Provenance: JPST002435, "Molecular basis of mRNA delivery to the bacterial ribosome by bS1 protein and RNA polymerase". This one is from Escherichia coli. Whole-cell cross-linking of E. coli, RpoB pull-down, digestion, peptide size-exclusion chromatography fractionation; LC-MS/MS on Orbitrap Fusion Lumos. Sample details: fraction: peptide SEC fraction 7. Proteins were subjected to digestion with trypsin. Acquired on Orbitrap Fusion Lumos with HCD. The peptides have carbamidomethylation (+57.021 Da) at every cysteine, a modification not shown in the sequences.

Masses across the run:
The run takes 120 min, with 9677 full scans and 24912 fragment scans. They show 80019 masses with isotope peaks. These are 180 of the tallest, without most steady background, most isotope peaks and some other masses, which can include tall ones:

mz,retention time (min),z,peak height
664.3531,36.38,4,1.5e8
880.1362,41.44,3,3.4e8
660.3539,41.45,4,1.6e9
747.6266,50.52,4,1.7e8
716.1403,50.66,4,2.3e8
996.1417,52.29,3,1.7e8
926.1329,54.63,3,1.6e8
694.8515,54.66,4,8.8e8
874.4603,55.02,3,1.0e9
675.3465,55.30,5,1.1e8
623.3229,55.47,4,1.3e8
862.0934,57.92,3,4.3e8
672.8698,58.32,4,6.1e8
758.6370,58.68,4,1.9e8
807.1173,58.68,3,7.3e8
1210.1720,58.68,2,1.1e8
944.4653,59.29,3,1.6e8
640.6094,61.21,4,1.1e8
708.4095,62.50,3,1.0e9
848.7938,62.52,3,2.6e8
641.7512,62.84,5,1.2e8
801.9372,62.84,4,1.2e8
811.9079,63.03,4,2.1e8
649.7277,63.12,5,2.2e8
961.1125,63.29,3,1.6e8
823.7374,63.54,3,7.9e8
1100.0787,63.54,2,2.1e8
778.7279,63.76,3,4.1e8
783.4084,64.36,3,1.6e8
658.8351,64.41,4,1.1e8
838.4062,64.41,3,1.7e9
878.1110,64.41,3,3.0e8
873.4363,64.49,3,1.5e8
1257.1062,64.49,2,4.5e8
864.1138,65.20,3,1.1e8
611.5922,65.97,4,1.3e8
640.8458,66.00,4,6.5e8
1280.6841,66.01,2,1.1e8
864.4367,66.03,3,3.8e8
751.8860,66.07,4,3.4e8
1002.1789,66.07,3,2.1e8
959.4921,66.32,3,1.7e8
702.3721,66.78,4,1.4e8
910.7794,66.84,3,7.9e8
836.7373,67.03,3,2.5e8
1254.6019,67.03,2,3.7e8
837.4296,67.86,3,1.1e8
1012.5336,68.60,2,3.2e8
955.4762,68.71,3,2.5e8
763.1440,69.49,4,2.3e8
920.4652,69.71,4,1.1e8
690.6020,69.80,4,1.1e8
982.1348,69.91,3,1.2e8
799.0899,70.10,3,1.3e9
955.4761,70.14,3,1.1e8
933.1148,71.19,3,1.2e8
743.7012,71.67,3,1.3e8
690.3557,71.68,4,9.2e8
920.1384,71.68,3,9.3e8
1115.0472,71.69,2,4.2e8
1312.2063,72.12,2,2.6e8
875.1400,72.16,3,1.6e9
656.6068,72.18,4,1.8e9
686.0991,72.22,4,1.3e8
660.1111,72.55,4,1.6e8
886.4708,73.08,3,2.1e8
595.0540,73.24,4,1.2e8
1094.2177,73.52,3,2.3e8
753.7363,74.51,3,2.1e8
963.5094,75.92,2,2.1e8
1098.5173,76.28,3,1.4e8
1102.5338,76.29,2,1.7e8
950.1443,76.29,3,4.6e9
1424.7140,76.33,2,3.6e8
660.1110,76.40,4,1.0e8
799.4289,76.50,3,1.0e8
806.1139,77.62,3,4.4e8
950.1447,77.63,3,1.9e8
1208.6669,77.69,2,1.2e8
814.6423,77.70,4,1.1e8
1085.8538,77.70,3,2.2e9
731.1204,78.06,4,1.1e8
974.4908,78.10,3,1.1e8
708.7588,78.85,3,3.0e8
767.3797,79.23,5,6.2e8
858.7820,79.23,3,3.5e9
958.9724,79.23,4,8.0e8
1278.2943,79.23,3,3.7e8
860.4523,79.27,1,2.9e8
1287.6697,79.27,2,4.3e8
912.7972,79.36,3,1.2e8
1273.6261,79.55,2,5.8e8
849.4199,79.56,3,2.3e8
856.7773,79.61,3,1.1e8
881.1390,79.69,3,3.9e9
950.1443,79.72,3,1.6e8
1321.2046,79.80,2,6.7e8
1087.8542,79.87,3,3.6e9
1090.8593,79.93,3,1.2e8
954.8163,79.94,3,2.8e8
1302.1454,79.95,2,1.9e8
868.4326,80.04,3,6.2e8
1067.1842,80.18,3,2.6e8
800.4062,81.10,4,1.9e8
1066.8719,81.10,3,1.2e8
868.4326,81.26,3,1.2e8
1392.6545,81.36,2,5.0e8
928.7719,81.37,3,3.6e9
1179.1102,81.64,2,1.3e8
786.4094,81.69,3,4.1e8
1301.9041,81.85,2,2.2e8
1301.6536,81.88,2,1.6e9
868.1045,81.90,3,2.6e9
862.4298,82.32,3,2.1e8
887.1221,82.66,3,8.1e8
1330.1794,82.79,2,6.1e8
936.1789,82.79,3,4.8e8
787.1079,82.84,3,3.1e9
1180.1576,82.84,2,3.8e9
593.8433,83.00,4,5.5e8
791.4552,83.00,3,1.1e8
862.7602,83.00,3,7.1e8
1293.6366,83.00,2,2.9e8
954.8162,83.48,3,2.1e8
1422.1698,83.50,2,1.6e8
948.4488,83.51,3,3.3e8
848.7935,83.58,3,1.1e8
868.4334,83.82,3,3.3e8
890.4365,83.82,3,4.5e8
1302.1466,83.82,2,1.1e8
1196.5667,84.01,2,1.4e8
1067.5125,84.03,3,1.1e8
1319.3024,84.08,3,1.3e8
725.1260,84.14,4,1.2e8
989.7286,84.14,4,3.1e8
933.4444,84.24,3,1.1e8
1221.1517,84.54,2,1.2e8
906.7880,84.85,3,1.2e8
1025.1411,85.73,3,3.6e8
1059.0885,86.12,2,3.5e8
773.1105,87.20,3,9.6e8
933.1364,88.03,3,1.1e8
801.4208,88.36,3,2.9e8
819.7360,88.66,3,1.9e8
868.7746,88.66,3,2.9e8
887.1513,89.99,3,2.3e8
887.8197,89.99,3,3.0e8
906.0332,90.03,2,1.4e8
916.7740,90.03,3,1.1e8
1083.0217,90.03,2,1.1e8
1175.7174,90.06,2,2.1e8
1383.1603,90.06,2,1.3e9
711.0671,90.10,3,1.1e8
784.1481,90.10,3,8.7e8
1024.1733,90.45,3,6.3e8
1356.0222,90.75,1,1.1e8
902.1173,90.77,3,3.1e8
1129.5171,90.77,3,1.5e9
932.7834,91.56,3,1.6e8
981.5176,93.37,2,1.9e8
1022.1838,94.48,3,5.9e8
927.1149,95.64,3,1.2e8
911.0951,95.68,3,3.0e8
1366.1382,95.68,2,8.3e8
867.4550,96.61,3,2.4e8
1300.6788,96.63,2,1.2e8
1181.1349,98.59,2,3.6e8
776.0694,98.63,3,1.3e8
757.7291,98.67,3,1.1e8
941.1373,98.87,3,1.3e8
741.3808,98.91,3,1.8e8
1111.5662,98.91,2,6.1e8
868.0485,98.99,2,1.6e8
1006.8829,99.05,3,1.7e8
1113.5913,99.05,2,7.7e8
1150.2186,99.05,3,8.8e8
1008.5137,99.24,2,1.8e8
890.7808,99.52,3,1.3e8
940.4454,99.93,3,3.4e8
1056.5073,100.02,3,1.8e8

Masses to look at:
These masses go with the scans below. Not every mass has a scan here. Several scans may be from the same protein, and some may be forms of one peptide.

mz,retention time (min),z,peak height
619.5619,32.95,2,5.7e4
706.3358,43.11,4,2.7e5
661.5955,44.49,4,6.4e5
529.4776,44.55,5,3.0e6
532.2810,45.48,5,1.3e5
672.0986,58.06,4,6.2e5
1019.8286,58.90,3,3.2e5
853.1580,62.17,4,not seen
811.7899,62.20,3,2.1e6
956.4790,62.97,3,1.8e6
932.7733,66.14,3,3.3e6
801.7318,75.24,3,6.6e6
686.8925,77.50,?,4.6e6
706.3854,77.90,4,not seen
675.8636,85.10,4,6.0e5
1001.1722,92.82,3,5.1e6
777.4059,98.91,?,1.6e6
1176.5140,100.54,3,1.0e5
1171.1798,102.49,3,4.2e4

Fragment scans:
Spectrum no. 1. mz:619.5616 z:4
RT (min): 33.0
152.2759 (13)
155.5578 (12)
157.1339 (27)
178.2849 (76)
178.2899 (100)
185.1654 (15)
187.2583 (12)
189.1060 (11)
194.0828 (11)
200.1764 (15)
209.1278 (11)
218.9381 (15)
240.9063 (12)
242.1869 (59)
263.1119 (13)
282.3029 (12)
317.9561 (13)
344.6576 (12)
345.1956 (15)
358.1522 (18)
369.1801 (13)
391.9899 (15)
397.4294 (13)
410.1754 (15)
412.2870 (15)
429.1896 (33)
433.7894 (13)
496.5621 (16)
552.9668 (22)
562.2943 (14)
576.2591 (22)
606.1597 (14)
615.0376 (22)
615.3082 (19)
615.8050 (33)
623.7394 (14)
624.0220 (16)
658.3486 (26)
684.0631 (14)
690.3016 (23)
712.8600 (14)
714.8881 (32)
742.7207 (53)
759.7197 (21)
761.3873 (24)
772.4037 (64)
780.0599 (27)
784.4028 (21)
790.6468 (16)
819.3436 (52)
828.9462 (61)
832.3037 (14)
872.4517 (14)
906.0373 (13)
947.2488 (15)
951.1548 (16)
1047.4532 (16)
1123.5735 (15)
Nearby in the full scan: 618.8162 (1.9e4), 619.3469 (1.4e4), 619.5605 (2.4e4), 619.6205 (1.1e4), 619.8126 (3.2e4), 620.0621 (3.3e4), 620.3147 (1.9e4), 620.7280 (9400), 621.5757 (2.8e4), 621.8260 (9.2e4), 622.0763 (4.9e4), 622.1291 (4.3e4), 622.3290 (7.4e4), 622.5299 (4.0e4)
Top candidate: HGYAFNELDLGKRE[Methyl]PVTEEEK (0.10); HGYAFNELDLGKREPVTE[Methyl]EEK (0.10); HGYAFNELDLGKREPVTEE[Methyl]EK (0.10); HGYAFNELDLGKREPVTEEE[Methyl]K (0.10); something else (0.60)
Annotated peaks for the first candidate:
m/z 358.1522: b3
m/z 410.1754: b7^2
m/z 429.1896: b4
m/z 552.9668: y14^3
m/z 576.2591: b5
m/z 615.3082: p-NH3^4
m/z 658.3486: y11^2
m/z 690.3016: b6
m/z 714.8881: y12^2
m/z 772.4037: y13^2
m/z 780.0599: y20^3
m/z 819.3436: b7
m/z 828.9462: y14^2
m/z 1047.4532: b9

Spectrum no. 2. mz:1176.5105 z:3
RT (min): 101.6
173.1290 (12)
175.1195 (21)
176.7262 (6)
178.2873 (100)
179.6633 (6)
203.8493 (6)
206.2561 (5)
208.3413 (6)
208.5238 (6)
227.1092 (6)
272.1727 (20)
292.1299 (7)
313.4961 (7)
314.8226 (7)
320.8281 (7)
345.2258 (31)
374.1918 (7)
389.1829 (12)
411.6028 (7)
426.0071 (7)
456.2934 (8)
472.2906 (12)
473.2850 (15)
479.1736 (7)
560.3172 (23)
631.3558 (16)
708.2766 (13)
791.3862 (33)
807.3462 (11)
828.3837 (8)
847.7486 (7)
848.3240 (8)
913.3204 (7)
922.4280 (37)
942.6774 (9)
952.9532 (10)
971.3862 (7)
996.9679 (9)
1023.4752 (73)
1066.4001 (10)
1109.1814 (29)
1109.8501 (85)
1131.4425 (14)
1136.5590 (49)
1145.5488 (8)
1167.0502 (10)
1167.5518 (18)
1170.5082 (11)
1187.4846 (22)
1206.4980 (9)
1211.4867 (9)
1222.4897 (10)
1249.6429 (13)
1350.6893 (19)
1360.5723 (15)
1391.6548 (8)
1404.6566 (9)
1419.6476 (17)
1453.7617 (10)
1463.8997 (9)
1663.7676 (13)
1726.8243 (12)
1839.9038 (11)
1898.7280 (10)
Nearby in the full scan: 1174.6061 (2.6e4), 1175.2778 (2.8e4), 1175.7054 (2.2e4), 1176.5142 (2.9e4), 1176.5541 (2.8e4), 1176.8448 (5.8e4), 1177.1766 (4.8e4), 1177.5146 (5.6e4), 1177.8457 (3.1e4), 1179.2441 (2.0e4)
Top candidate: GSMEEWQAM[Oxidation]GVMNYEMESATLLTMCASQGLR (0.75); GSMEEWQAMGVMNYEM[Oxidation]ESATLLTMCASQGLR (0.05); something else (0.20)
Annotated peaks for the first candidate:
m/z 175.1195: y1
m/z 345.2258: y3
m/z 473.2850: y4
m/z 560.3172: y5
m/z 631.3558: y6
m/z 791.3862: y7
m/z 848.3240: b7
m/z 922.4280: y8
m/z 1023.4752: y9
m/z 1066.4001: b9
m/z 1136.5590: y10
m/z 1170.5082: p-H2O^3
m/z 1222.4897: b11
m/z 1249.6429: y11
m/z 1350.6893: y12

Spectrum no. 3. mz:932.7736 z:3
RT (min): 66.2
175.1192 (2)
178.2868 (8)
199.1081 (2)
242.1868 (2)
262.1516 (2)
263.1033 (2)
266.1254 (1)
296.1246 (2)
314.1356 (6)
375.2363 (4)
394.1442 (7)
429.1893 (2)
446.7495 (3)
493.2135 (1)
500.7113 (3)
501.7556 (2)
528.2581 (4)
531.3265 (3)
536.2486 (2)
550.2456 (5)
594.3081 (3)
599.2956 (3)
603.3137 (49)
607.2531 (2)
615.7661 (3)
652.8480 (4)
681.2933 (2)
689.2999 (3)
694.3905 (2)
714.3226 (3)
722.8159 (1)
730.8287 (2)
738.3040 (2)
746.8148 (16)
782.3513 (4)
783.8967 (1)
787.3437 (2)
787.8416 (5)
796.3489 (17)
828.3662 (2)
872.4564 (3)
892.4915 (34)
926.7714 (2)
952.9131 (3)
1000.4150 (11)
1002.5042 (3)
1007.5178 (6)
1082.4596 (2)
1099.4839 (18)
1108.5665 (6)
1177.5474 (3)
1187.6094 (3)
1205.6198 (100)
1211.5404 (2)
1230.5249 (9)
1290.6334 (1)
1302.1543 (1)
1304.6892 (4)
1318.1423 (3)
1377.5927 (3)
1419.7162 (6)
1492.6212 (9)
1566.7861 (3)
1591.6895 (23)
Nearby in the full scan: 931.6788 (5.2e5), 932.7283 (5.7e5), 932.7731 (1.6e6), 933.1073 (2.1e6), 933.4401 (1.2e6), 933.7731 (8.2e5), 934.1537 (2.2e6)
Top candidate: GHAYVADNGDVMFDVPTDPTYGVLSR (0.99)
Annotated peaks:
m/z 175.1192: y1
m/z 199.1081: internal PT
m/z 262.1516: y2
m/z 263.1033: internal FD
m/z 266.1254: b3
m/z 296.1246: internal PTD-H2O
m/z 314.1356: internal PTD
m/z 375.2363: y3
m/z 394.1442: internal MFD
m/z 429.1893: b4
m/z 446.7495: y8^2
m/z 493.2135: internal DVMF
m/z 500.7113: b10^2
m/z 528.2581: b5
m/z 531.3265: y5
m/z 550.2456: b11^2
m/z 594.3081: y11-H2O^2
m/z 599.2956: b6
m/z 603.3137: y11^2
m/z 607.2531: b12-NH3^2
m/z 615.7661: b12^2
m/z 652.8480: y12^2
m/z 689.2999: b13^2
m/z 694.3905: y6
m/z 714.3226: b7
m/z 738.3040: b14-NH3^2
m/z 746.8148: b14^2
m/z 783.8967: y14^2
m/z 787.3437: b15-H2O^2
m/z 787.8416: b15-NH3^2
m/z 796.3489: b15^2
m/z 828.3662: b8
m/z 892.4915: y8
m/z 926.7714: p-H2O^3
m/z 952.9131: b18^2
m/z 1000.4150: b10
m/z 1007.5178: y9
m/z 1082.4596: b11-NH3
m/z 1099.4839: b11
m/z 1108.5665: y10
m/z 1187.6094: y11-H2O
m/z 1205.6198: y11
m/z 1211.5404: b23^2
m/z 1230.5249: b12
m/z 1304.6892: y12
m/z 1377.5927: b13
m/z 1419.7162: y13
m/z 1492.6212: b14
m/z 1566.7861: y14
m/z 1591.6895: b15

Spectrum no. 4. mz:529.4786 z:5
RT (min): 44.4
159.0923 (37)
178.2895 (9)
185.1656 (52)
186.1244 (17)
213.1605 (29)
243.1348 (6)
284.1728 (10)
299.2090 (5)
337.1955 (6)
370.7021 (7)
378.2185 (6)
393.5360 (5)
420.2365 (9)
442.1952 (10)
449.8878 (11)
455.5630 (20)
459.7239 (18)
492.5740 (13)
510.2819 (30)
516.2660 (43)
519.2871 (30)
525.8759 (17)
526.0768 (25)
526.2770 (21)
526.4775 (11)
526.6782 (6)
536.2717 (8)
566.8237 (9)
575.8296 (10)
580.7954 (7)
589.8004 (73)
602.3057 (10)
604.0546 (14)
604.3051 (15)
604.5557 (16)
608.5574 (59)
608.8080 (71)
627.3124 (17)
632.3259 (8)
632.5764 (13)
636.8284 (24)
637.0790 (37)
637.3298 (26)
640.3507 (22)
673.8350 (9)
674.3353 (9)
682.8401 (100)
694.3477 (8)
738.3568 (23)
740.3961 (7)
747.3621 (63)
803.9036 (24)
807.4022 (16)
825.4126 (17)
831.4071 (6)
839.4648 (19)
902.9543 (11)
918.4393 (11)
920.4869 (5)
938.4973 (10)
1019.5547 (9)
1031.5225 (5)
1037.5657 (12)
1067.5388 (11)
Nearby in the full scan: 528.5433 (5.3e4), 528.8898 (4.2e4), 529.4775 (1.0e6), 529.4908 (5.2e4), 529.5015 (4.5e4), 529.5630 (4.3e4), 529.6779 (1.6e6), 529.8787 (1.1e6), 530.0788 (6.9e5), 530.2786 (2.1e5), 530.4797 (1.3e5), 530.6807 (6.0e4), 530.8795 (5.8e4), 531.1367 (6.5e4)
Top candidate: VLGKPQTDPTLEWFLSHCHIHK (0.99)
Annotated peaks:
m/z 159.0923: immonium W
m/z 185.1656: a2
m/z 186.1244: internal GK
m/z 213.1605: b2
m/z 243.1348: internal LE
m/z 284.1728: y2
m/z 299.2090: internal LGK
m/z 393.5360: y9^3
m/z 420.2365: b8^2
m/z 442.1952: internal PQTD
m/z 455.5630: y10^3
m/z 459.7239: y7^2
m/z 510.2819: b10-H2O^2
m/z 516.2660: y8^2
m/z 519.2871: b10^2
m/z 525.8759: p-H2O^5
m/z 526.0768: p-NH3^5
m/z 526.2770: p-NH3^5 iso1
m/z 526.4775: p-NH3^5 iso2
m/z 526.6782: p-NH3^5 iso3
m/z 536.2717: y12^3
m/z 566.8237: b11-H2O^2
m/z 575.8296: b11^2
m/z 580.7954: y9-H2O^2
m/z 589.8004: y9^2
m/z 602.3057: y14^3
m/z 627.3124: internal PTLEW
m/z 640.3507: b12^2
m/z 673.8350: y10-H2O^2
m/z 674.3353: y16^3
m/z 682.8401: y10^2
m/z 694.3477: y5
m/z 738.3568: y11-H2O^2
m/z 747.3621: y11^2
m/z 803.9036: y12^2
m/z 831.4071: y6
m/z 839.4648: b8
m/z 902.9543: y14^2
m/z 918.4393: y7
m/z 1019.5547: b10-H2O
m/z 1031.5225: y8
m/z 1037.5657: b10

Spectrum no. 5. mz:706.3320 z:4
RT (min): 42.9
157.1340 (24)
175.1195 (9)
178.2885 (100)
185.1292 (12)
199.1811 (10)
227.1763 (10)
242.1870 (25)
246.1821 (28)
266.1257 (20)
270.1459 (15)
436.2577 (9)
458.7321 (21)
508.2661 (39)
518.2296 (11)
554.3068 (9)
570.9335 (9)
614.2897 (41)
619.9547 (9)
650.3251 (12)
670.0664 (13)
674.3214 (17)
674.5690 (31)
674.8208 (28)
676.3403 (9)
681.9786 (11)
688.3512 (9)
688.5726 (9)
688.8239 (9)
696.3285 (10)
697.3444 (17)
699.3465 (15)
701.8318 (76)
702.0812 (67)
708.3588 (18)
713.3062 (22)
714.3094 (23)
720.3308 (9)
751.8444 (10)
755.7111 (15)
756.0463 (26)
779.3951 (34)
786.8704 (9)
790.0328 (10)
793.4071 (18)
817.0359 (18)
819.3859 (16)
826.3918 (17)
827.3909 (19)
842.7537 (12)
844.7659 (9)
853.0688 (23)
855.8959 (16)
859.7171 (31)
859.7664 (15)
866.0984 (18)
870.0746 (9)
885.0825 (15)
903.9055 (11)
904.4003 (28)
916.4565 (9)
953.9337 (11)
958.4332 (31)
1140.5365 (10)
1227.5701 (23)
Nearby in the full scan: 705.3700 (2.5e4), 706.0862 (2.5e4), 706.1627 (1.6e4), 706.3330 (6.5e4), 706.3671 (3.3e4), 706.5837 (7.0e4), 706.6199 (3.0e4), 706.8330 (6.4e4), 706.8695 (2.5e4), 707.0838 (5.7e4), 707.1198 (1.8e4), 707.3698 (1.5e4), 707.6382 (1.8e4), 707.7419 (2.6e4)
Top candidate: AGHTAQVNWFHAAEN[Deamidated]GDVHAFADEVK (0.75); something else (0.25)
Annotated peaks:
m/z 246.1821: y2
m/z 266.1257: b3
m/z 458.7321: y8^2
m/z 508.2661: y9^2
m/z 570.9335: y16^3
m/z 619.9547: y17^3
m/z 674.3214: y24^4
m/z 674.5690: y24^4 iso1
m/z 674.8208: y24^4 iso2
m/z 681.9786: b19^3
m/z 688.5726: y25^4
m/z 688.8239: y25^4 iso1
m/z 696.3285: b13^2
m/z 701.8318: p-H2O^4
m/z 702.0812: p-NH3^4
m/z 708.3588: y6
m/z 751.8444: y14^2
m/z 779.3951: y7
m/z 819.3859: y22^3
m/z 853.0688: y23^3
m/z 855.8959: y16^2
m/z 859.7171: b24^3
m/z 904.4003: b17^2
m/z 916.4565: y8
m/z 953.9337: b18^2

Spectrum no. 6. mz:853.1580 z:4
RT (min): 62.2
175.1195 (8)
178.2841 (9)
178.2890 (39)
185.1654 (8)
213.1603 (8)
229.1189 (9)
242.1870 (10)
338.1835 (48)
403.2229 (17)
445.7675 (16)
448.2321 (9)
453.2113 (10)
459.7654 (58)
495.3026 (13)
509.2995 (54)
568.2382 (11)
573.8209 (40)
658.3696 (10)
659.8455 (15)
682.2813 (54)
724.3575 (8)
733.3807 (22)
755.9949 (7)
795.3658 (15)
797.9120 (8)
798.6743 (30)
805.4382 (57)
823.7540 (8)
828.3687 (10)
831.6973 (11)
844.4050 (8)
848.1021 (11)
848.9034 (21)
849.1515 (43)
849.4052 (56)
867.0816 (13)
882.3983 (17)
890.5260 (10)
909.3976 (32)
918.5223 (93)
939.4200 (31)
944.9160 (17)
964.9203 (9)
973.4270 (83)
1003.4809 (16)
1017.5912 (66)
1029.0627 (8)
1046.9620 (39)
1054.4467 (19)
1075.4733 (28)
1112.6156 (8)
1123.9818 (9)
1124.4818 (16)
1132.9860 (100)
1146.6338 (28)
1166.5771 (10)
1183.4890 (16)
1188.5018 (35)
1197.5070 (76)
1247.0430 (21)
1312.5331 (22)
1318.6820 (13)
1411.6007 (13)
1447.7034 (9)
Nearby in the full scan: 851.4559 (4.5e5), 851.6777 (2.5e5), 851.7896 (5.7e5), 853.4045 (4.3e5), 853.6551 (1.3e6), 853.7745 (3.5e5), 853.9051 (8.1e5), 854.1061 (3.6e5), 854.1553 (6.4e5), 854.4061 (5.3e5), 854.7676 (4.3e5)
Top candidate: YQRPLFIVENGFGAYDKVEEDGSINDDYR (0.99)
Annotated peaks:
m/z 175.1195: y1
m/z 185.1654: internal IV-CO
m/z 213.1603: internal IV
m/z 229.1189: internal VE
m/z 338.1835: y2
m/z 403.2229: b6^2
m/z 448.2321: b3
m/z 453.2113: y3
m/z 459.7654: b7^2
m/z 495.3026: internal QRPL
m/z 509.2995: b8^2
m/z 568.2382: y4
m/z 573.8209: b9^2
m/z 658.3696: b5
m/z 682.2813: y5
m/z 795.3658: y6
m/z 805.4382: b6
m/z 848.9034: p-NH3^4
m/z 849.1515: p-NH3^4 iso1
m/z 849.4052: p-NH3^4 iso2
m/z 882.3983: y7
m/z 890.5260: a7
m/z 909.3976: y15^2
m/z 918.5223: b7
m/z 939.4200: y8
m/z 944.9160: y16^2
m/z 964.9203: y17-NH3^2
m/z 973.4270: y17^2
m/z 1017.5912: b8
m/z 1046.9620: y18^2
m/z 1054.4467: y9
m/z 1075.4733: y19^2
m/z 1123.9818: y20-NH3^2
m/z 1124.4818: y20-NH3^2 iso1
m/z 1146.6338: b9
m/z 1183.4890: y10
m/z 1188.5018: y21-NH3^2
m/z 1312.5331: y11
m/z 1411.6007: y12

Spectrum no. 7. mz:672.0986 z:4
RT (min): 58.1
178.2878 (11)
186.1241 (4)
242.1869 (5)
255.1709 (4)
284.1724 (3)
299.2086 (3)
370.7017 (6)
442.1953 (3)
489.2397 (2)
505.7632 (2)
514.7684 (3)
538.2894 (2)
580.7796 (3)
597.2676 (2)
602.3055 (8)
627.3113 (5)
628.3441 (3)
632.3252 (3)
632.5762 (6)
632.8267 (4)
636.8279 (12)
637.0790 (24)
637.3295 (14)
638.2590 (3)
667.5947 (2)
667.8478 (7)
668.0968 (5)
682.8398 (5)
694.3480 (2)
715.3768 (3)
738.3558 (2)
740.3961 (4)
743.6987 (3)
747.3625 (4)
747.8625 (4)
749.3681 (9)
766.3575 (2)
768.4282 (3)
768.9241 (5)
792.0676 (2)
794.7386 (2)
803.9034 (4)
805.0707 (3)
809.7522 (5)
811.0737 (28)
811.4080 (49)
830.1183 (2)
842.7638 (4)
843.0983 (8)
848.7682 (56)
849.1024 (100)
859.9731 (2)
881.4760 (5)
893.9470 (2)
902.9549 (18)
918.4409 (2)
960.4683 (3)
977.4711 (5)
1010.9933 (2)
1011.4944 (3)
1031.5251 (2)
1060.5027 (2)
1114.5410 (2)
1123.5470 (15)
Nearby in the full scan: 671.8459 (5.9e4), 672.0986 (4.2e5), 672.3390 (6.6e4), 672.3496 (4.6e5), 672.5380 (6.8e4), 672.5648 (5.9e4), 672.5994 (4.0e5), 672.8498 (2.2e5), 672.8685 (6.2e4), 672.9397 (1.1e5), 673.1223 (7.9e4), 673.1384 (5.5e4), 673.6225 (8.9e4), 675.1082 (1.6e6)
Against scan 4, this peptide measures about 42.01 Da heavier. Recurring here: scan 4's y5, y7, y8, y10^2, y11^2, y12^2, y14^2 and y14^3. Shifted by that mass: scan 4's b2 to 255.1709, b8 to 881.4760.
Top candidate: [Acetyl]-VLGKPQTDPTLEWFLSHCHIHK (0.99)
Annotated peaks:
m/z 255.1709: b2
m/z 284.1724: y2
m/z 299.2086: internal LGK
m/z 442.1953: internal PQTD
m/z 602.3055: y14^3
m/z 636.8279: y21^4
m/z 637.0790: y21^4 iso1
m/z 637.3295: y21^4 iso2
m/z 667.5947: p-H2O^4
m/z 667.8478: p-NH3^4
m/z 668.0968: p-NH3^4 iso1
m/z 682.8398: y10^2
m/z 694.3480: y5
m/z 738.3558: y11-H2O^2
m/z 747.3625: y11^2
m/z 747.8625: y11^2 iso1
m/z 749.3681: y18^3
m/z 792.0676: y19^3
m/z 803.9034: y12^2
m/z 811.0737: y20^3
m/z 811.4080: y20^3 iso1
m/z 848.7682: y21^3
m/z 849.1024: y21^3 iso1
m/z 881.4760: b8
m/z 893.9470: y14-H2O^2
m/z 902.9549: y14^2
m/z 918.4409: y7
m/z 960.4683: y15^2
m/z 1010.9933: y16^2
m/z 1011.4944: y16^2 iso1
m/z 1031.5251: y8
m/z 1114.5410: y18-H2O^2
m/z 1123.5470: y18^2

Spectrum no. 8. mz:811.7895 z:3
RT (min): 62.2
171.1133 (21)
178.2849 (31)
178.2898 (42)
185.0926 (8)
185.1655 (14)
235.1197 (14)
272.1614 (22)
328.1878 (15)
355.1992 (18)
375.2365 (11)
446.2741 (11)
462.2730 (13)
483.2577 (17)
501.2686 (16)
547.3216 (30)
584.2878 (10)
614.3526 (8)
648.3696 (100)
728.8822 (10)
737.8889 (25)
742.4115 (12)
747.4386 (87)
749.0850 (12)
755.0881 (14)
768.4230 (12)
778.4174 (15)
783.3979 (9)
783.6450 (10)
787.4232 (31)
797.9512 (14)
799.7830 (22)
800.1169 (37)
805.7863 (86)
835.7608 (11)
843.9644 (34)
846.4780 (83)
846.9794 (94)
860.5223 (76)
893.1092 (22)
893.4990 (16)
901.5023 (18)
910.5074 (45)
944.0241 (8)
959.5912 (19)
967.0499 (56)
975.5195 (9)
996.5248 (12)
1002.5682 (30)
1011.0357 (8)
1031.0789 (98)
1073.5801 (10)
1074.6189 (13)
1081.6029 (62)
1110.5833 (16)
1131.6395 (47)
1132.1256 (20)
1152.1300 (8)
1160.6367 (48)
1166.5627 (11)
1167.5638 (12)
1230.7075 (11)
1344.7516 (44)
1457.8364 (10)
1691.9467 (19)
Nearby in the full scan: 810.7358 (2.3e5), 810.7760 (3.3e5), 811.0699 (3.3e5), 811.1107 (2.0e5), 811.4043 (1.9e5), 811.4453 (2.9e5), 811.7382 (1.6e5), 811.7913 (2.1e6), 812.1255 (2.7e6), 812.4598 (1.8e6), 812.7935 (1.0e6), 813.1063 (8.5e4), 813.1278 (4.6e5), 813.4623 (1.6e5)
Top candidate: IGTTGAIQPHINVGDVLVTTASVR[Methyl] (0.85); something else (0.15)
Annotated peaks:
m/z 171.1133: b2
m/z 235.1197: internal PH
m/z 272.1614: b3
m/z 328.1878: internal DVL
m/z 355.1992: b4-H2O
m/z 375.2365: y3
m/z 446.2741: y4
m/z 483.2577: b6-H2O
m/z 501.2686: b6
m/z 547.3216: y5
m/z 614.3526: b7
m/z 648.3696: y6
m/z 728.8822: b15-H2O^2
m/z 737.8889: b15^2
m/z 742.4115: b8
m/z 747.4386: y7
m/z 755.0881: y22^3
m/z 778.4174: b16-H2O^2
m/z 787.4232: b16^2
m/z 797.9512: y15^2
m/z 805.7863: p-H2O^3
m/z 843.9644: b17^2
m/z 846.4780: y16^2
m/z 846.9794: y16^2 iso1
m/z 860.5223: y8
m/z 893.4990: b18^2
m/z 901.5023: y17-H2O^2
m/z 910.5074: y17^2
m/z 944.0241: b19^2
m/z 959.5912: y9
m/z 967.0499: y18^2
m/z 1002.5682: y19^2
m/z 1031.0789: y20^2
m/z 1073.5801: b22^2
m/z 1074.6189: y10
m/z 1081.6029: y21^2
m/z 1131.6395: y11
m/z 1132.1256: y22^2
m/z 1152.1300: y23-NH3^2
m/z 1160.6367: y23^2
m/z 1230.7075: y12
m/z 1344.7516: y13
m/z 1457.8364: y14
m/z 1691.9467: y16

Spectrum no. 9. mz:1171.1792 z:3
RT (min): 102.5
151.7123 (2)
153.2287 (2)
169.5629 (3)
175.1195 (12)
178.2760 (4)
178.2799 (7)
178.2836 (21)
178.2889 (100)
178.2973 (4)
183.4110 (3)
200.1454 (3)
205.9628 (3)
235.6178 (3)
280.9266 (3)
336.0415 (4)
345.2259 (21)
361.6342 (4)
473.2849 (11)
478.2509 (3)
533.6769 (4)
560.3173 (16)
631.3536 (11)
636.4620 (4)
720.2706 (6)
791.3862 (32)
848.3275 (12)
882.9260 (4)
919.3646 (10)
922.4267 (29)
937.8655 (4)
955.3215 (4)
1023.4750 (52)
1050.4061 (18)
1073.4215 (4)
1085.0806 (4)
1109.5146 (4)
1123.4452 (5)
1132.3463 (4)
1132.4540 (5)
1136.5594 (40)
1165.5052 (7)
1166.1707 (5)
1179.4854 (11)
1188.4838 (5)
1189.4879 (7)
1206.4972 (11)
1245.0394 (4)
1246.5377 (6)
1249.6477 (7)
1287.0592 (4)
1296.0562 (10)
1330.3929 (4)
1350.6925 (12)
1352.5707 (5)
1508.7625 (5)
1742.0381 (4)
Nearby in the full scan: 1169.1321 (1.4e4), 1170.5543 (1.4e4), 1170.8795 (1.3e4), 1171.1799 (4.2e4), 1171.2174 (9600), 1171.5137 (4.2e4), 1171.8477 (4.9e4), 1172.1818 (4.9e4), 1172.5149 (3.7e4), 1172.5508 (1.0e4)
Top candidate: GSMEEWQAMGVMNYEMESATLLTMCASQGLR (0.99)
Annotated peaks:
m/z 175.1195: y1
m/z 345.2259: y3
m/z 473.2849: y4
m/z 560.3173: y5
m/z 631.3536: y6
m/z 720.2706: b6
m/z 791.3862: y7
m/z 848.3275: b7
m/z 919.3646: b8
m/z 922.4267: y8
m/z 1023.4750: y9
m/z 1050.4061: b9
m/z 1136.5594: y10
m/z 1165.5052: p-NH3^3
m/z 1188.4838: b11-H2O
m/z 1189.4879: b11-H2O iso1
m/z 1206.4972: b11
m/z 1249.6477: y11
m/z 1350.6925: y12
m/z 1508.7625: y14

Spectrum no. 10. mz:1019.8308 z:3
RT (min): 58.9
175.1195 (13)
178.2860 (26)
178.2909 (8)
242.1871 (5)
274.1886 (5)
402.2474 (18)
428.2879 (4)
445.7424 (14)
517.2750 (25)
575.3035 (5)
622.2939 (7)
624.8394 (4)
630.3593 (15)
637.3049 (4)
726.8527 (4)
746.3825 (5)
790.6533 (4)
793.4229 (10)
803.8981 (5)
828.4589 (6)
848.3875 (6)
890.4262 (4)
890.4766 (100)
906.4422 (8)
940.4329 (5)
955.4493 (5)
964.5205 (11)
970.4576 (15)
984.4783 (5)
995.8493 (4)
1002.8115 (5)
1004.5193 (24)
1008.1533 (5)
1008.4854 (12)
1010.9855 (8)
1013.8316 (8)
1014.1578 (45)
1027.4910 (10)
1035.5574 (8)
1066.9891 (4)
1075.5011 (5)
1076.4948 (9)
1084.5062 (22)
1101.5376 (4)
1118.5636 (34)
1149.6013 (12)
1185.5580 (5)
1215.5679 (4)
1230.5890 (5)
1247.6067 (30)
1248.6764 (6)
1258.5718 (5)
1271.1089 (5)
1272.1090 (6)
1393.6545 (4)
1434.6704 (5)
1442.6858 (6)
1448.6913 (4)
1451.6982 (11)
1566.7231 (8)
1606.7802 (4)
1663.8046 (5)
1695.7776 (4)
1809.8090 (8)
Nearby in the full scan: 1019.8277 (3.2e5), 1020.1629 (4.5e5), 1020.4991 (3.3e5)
Top candidate: TLKPTM[Oxidation]YIANVNEDGFENNPYLDQVR (0.98)
Annotated peaks:
m/z 175.1195: y1
m/z 242.1871: internal LK
m/z 274.1886: y2
m/z 402.2474: y3
m/z 445.7424: y7^2
m/z 517.2750: y4
m/z 575.3035: b10^2
m/z 622.2939: internal PTM[Oxidation]YI
m/z 624.8394: b11^2
m/z 630.3593: y5
m/z 746.3825: b13^2
m/z 793.4229: y6
m/z 803.8981: b14^2
m/z 848.3875: y14^2
m/z 890.4766: y7
m/z 964.5205: b8
m/z 970.4576: b17^2
m/z 1004.5193: y8
m/z 1013.8316: p-H2O^3
m/z 1014.1578: p-NH3^3
m/z 1027.4910: b18^2
m/z 1035.5574: b9
m/z 1075.5011: b19-H2O^2
m/z 1084.5062: b19^2
m/z 1101.5376: y9-NH3
m/z 1118.5636: y9
m/z 1149.6013: b10
m/z 1185.5580: y20^2
m/z 1230.5890: y10-NH3
m/z 1247.6067: y10
m/z 1248.6764: b11
m/z 1271.1089: b22^2
m/z 1434.6704: y12-NH3
m/z 1451.6982: y12
m/z 1566.7231: y13
m/z 1606.7802: b14
m/z 1663.8046: b15
m/z 1695.7776: y14
m/z 1809.8090: y15

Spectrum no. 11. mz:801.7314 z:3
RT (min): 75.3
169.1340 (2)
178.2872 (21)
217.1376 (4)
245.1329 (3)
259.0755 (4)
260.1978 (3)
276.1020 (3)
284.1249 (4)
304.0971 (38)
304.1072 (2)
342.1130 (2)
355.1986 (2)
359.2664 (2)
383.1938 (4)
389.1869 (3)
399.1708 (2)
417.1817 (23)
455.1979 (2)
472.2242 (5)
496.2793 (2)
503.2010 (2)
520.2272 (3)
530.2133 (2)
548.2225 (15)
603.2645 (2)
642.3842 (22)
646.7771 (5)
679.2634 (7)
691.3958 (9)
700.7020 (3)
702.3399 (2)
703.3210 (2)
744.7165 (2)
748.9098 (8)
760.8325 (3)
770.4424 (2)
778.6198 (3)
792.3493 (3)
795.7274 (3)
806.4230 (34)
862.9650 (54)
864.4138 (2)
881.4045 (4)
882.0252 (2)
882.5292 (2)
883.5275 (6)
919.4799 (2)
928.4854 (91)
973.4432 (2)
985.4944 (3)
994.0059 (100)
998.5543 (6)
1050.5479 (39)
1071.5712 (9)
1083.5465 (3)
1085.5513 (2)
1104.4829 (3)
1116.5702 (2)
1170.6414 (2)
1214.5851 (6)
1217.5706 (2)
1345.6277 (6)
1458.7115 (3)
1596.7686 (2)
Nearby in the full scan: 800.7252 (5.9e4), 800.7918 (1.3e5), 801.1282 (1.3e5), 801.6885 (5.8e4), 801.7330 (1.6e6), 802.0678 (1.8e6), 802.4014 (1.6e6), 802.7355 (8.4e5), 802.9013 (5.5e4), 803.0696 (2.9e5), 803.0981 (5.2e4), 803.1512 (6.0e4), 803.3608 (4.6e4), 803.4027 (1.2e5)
Top candidate: DGMLMMIDDNRIDLQPGEVIK (0.99)
Annotated peaks:
m/z 217.1376: internal ML-CO
m/z 245.1329: internal ML
m/z 260.1978: y2
m/z 276.1020: a3
m/z 284.1249: internal PGE
m/z 304.0971: b3
m/z 359.2664: y3
m/z 383.1938: internal PGEV
m/z 389.1869: a4
m/z 399.1708: b4-H2O
m/z 417.1817: b4
m/z 496.2793: internal PGEVI
m/z 520.2272: a5
m/z 530.2133: b5-H2O
m/z 548.2225: b5
m/z 642.3842: y6
m/z 646.7771: b11^2
m/z 679.2634: b6
m/z 691.3958: y12^2
m/z 700.7020: y18^3
m/z 703.3210: b12^2
m/z 748.9098: y13^2
m/z 760.8325: b13^2
m/z 770.4424: y7
m/z 792.3493: b7
m/z 795.7274: p-H2O^3
m/z 806.4230: y14^2
m/z 862.9650: y15^2
m/z 881.4045: b15^2
m/z 883.5275: y8
m/z 919.4799: y16-H2O^2
m/z 928.4854: y16^2
m/z 985.4944: y17-NH3^2
m/z 994.0059: y17^2
m/z 998.5543: y9
m/z 1050.5479: y18^2

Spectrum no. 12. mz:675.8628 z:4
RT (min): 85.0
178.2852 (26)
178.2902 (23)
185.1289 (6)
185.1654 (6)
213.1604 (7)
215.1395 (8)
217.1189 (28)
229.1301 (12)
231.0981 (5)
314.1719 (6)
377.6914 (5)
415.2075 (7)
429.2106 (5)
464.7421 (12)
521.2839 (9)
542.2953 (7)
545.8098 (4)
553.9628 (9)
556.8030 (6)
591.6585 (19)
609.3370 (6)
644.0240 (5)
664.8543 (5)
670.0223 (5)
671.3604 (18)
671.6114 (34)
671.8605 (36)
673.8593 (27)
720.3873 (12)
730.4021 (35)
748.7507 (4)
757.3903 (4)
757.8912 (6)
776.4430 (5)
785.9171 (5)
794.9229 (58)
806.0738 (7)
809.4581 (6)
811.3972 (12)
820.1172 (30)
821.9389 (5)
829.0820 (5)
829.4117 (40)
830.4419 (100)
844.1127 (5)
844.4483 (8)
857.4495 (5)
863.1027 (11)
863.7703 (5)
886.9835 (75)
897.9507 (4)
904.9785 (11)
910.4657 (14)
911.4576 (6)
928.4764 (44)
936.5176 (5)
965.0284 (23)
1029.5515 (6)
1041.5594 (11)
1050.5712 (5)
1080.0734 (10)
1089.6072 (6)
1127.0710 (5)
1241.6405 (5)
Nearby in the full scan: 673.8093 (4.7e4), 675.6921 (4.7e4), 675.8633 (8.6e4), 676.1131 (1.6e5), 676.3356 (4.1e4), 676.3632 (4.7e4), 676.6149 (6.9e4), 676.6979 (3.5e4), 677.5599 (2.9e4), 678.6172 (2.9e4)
Top candidate: LGSNGLTEGVLAEIEQALEHHELIK (0.99)
Annotated peaks:
m/z 185.1289: internal LA
m/z 185.1654: internal VL-CO
m/z 213.1604: internal VL
m/z 215.1395: internal LT
m/z 231.0981: internal TE
m/z 314.1719: internal LAE
m/z 429.2106: b5
m/z 542.2953: b6
m/z 553.9628: y14^3
m/z 591.6585: y15^3
m/z 609.3370: y10^2
m/z 664.8543: y11-H2O^2
m/z 671.3604: p-H2O^4
m/z 671.6114: p-NH3^4
m/z 671.8605: p-NH3^4 iso1
m/z 673.8593: y11^2
m/z 720.3873: y19^3
m/z 730.4021: y12^2
m/z 776.4430: y6
m/z 785.9171: y13-H2O^2
m/z 794.9229: y13^2
m/z 811.3972: b9-H2O
m/z 829.4117: b9
m/z 830.4419: y14^2
m/z 844.1127: y23^3
m/z 844.4483: y23^3 iso1
m/z 886.9835: y15^2
m/z 910.4657: b10-H2O
m/z 911.4576: b10-NH3
m/z 928.4764: b10
m/z 936.5176: y16^2
m/z 965.0284: y17^2
m/z 1029.5515: y18^2
m/z 1041.5594: b11
m/z 1080.0734: y19^2
m/z 1089.6072: y9
m/z 1241.6405: b13

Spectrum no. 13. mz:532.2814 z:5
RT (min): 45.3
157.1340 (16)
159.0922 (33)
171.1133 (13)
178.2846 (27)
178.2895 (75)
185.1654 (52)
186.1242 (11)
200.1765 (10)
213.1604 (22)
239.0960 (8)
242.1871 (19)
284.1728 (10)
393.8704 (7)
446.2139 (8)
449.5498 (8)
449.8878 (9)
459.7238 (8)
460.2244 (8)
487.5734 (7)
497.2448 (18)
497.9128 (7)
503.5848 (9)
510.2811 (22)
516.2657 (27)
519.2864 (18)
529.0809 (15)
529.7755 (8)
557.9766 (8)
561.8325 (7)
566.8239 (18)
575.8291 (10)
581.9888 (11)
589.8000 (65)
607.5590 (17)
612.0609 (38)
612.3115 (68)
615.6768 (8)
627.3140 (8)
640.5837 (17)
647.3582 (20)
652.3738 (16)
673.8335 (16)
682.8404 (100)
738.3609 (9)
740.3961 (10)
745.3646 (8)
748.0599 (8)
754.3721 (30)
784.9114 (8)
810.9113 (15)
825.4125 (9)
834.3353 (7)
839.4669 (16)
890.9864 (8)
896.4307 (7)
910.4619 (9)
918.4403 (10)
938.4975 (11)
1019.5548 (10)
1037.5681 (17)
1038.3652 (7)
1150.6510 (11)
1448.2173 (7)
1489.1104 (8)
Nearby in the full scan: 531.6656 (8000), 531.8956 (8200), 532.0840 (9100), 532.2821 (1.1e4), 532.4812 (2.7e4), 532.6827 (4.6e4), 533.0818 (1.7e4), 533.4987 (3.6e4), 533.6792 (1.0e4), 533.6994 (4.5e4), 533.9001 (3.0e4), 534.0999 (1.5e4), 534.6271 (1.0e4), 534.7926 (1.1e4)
Top candidate: VLGKPQTDPTLE[Methyl]WFLSHCHIHK (0.40); something else (0.60)
Annotated peaks:
m/z 159.0922: immonium W
m/z 171.1133: internal LG
m/z 185.1654: a2
m/z 186.1242: internal GK
m/z 213.1604: b2
m/z 242.1871: a3
m/z 284.1728: y2
m/z 459.7238: y7^2
m/z 460.2244: y7^2 iso1
m/z 510.2811: b10-H2O^2
m/z 516.2657: y8^2
m/z 519.2864: b10^2
m/z 566.8239: b11-H2O^2
m/z 575.8291: b11^2
m/z 589.8000: y9^2
m/z 647.3582: b12^2
m/z 673.8335: y10-H2O^2
m/z 682.8404: y10^2
m/z 740.3961: b13^2
m/z 745.3646: y11-H2O^2
m/z 754.3721: y11^2
m/z 810.9113: y12^2
m/z 839.4669: b8
m/z 918.4403: y7
m/z 1019.5548: b10-H2O
m/z 1037.5681: b10
m/z 1150.6510: b11

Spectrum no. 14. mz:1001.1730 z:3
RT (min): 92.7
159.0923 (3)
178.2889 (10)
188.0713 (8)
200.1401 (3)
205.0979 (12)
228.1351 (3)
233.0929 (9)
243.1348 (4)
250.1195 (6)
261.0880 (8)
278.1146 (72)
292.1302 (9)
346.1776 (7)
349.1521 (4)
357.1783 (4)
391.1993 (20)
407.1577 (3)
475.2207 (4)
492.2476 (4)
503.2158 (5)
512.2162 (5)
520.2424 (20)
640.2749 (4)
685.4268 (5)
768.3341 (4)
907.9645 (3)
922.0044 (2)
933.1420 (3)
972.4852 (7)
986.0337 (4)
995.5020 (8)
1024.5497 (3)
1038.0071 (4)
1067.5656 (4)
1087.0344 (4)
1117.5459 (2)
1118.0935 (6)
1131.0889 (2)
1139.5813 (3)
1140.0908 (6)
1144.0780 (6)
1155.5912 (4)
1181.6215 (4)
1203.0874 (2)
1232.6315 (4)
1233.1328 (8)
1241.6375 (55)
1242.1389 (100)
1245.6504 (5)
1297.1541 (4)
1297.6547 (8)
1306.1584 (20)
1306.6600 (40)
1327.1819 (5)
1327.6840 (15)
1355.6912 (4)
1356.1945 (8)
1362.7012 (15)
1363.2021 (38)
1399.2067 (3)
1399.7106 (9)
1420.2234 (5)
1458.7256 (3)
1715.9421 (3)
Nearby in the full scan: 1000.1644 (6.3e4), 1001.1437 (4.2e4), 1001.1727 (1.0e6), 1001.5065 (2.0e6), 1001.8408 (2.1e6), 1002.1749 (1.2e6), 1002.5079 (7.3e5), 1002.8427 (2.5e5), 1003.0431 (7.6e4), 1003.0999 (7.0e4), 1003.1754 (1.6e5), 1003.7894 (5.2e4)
Top candidate: YNIEPVITLSHFEMPLHLVQQYGSW (0.99)
Annotated peaks:
m/z 159.0923: immonium W
m/z 200.1401: internal NI-CO
m/z 205.0979: y1
m/z 228.1351: internal NI
m/z 243.1348: internal IE
m/z 250.1195: a2
m/z 261.0880: b2-NH3
m/z 278.1146: b2
m/z 292.1302: y2
m/z 349.1521: y3
m/z 357.1783: internal NIE
m/z 391.1993: b3
m/z 492.2476: a4
m/z 503.2158: b4-NH3
m/z 512.2162: y4
m/z 520.2424: b4
m/z 640.2749: y5
m/z 768.3341: y6
m/z 995.5020: p-NH3^3
m/z 1087.0344: y18^2
m/z 1117.5459: y9
m/z 1181.6215: b20^2
m/z 1232.6315: y21-H2O^2
m/z 1233.1328: y21-NH3^2
m/z 1241.6375: y21^2
m/z 1242.1389: y21^2 iso1
m/z 1245.6504: b21^2
m/z 1297.1541: y22-H2O^2
m/z 1297.6547: y22-NH3^2
m/z 1306.1584: y22^2
m/z 1306.6600: y22^2 iso1
m/z 1327.1819: b22^2
m/z 1327.6840: y11
m/z 1355.6912: b23^2
m/z 1356.1945: b23^2 iso1
m/z 1362.7012: y23^2
m/z 1363.2021: y23^2 iso1
m/z 1399.2067: b24^2
m/z 1399.7106: b24^2 iso1
m/z 1458.7256: y12

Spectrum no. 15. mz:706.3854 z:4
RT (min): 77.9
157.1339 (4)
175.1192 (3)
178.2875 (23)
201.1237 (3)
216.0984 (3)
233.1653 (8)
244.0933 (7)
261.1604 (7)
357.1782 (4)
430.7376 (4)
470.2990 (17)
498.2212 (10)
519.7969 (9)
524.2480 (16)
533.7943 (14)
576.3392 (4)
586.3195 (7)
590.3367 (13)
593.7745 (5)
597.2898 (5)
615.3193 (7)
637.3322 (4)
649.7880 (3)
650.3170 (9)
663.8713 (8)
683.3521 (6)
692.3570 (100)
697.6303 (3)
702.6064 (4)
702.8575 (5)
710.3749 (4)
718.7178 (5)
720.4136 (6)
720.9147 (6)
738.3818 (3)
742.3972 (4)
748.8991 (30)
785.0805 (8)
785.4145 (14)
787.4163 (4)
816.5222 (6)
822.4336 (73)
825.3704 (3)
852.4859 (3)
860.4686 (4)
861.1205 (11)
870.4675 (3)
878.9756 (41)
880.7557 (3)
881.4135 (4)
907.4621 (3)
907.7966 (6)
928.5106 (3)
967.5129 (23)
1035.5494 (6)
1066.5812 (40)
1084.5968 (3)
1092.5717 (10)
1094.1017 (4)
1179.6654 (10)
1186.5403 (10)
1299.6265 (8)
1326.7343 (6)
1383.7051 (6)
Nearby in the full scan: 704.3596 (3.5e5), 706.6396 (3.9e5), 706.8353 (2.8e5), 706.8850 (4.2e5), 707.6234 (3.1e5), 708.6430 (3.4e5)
Top candidate: DKLLPLGDDVIFIPGHGPLSTLGYER (0.99)
Annotated peaks:
m/z 175.1192: y1
m/z 201.1237: internal LS
m/z 233.1653: internal IF-CO
m/z 261.1604: internal IF
m/z 470.2990: b4
m/z 498.2212: internal PLGDD
m/z 524.2480: y4
m/z 533.7943: b10^2
m/z 586.3195: y16^3
m/z 590.3367: b11^2
m/z 597.2898: internal PLGDDV
m/z 615.3193: y11^2
m/z 637.3322: y5
m/z 663.8713: b12^2
m/z 683.3521: y13-H2O^2
m/z 692.3570: y13^2
m/z 720.4136: b13^2
m/z 720.9147: b13^2 iso1
m/z 738.3818: y6
m/z 748.8991: y14^2
m/z 785.0805: y22^3
m/z 785.4145: y22^3 iso1
m/z 822.4336: y15^2
m/z 852.4859: b8
m/z 860.4686: y24^3
m/z 870.4675: y16-NH3^2
m/z 878.9756: y16^2
m/z 928.5106: y17^2
m/z 967.5129: b9
m/z 1035.5494: y9
m/z 1066.5812: b10
m/z 1084.5968: b21-H2O^2
m/z 1092.5717: y10
m/z 1179.6654: b11
m/z 1326.7343: b12
m/z 1383.7051: y13

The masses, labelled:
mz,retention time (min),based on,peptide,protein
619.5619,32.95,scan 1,HGYAFNELDLGKRE[Methyl]PVTEEEK (only a guess),"maoP, if the peptide is right"
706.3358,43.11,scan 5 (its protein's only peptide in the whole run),AGHTAQVNWFHAAEN[Deamidated]GDVHAFADEVK (uncertain),"hmp, if the peptide is right (rests on one peptide)"
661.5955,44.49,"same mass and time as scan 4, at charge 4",VLGKPQTDPTLEWFLSHCHIHK,crp
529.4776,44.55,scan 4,VLGKPQTDPTLEWFLSHCHIHK,crp
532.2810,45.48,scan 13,VLGKPQTDPTLE[Methyl]WFLSHCHIHK (only a guess),"crp, if the peptide is right"
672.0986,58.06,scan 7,[Acetyl]-VLGKPQTDPTLEWFLSHCHIHK,crp
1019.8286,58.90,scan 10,TLKPTM[Oxidation]YIANVNEDGFENNPYLDQVR,ychF
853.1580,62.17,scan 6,YQRPLFIVENGFGAYDKVEEDGSINDDYR,bglA
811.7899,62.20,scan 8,IGTTGAIQPHINVGDVLVTTASVR[Methyl],udp
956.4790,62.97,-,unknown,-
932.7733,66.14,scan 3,GHAYVADNGDVMFDVPTDPTYGVLSR,cysS
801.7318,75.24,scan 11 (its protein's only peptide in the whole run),DGMLMMIDDNRIDLQPGEVIK,cysD (rests on one peptide)
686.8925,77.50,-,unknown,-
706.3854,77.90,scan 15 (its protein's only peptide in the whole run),DKLLPLGDDVIFIPGHGPLSTLGYER,gloC (rests on one peptide)
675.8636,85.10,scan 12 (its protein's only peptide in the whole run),LGSNGLTEGVLAEIEQALEHHELIK,yhbY (rests on one peptide)
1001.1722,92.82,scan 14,YNIEPVITLSHFEMPLHLVQQYGSW,bglA
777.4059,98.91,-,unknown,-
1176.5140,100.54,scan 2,GSMEEWQAM[Oxidation]GVMNYEMESATLLTMCASQGLR (site uncertain),udp
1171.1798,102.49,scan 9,GSMEEWQAMGVMNYEMESATLLTMCASQGLR,udp

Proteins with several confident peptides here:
- Scans 2, 8 and 9: 2 peptides of Uridine phosphorylase (udp, P12758). These scans cover residues 92-115 and 182-212 of its 253 residues.
- Scans 6 and 14: 2 peptides of 6-phospho-beta-glucosidase BglA (bglA, Q46829). These scans cover residues 124-148 and 369-397 of its 479 residues.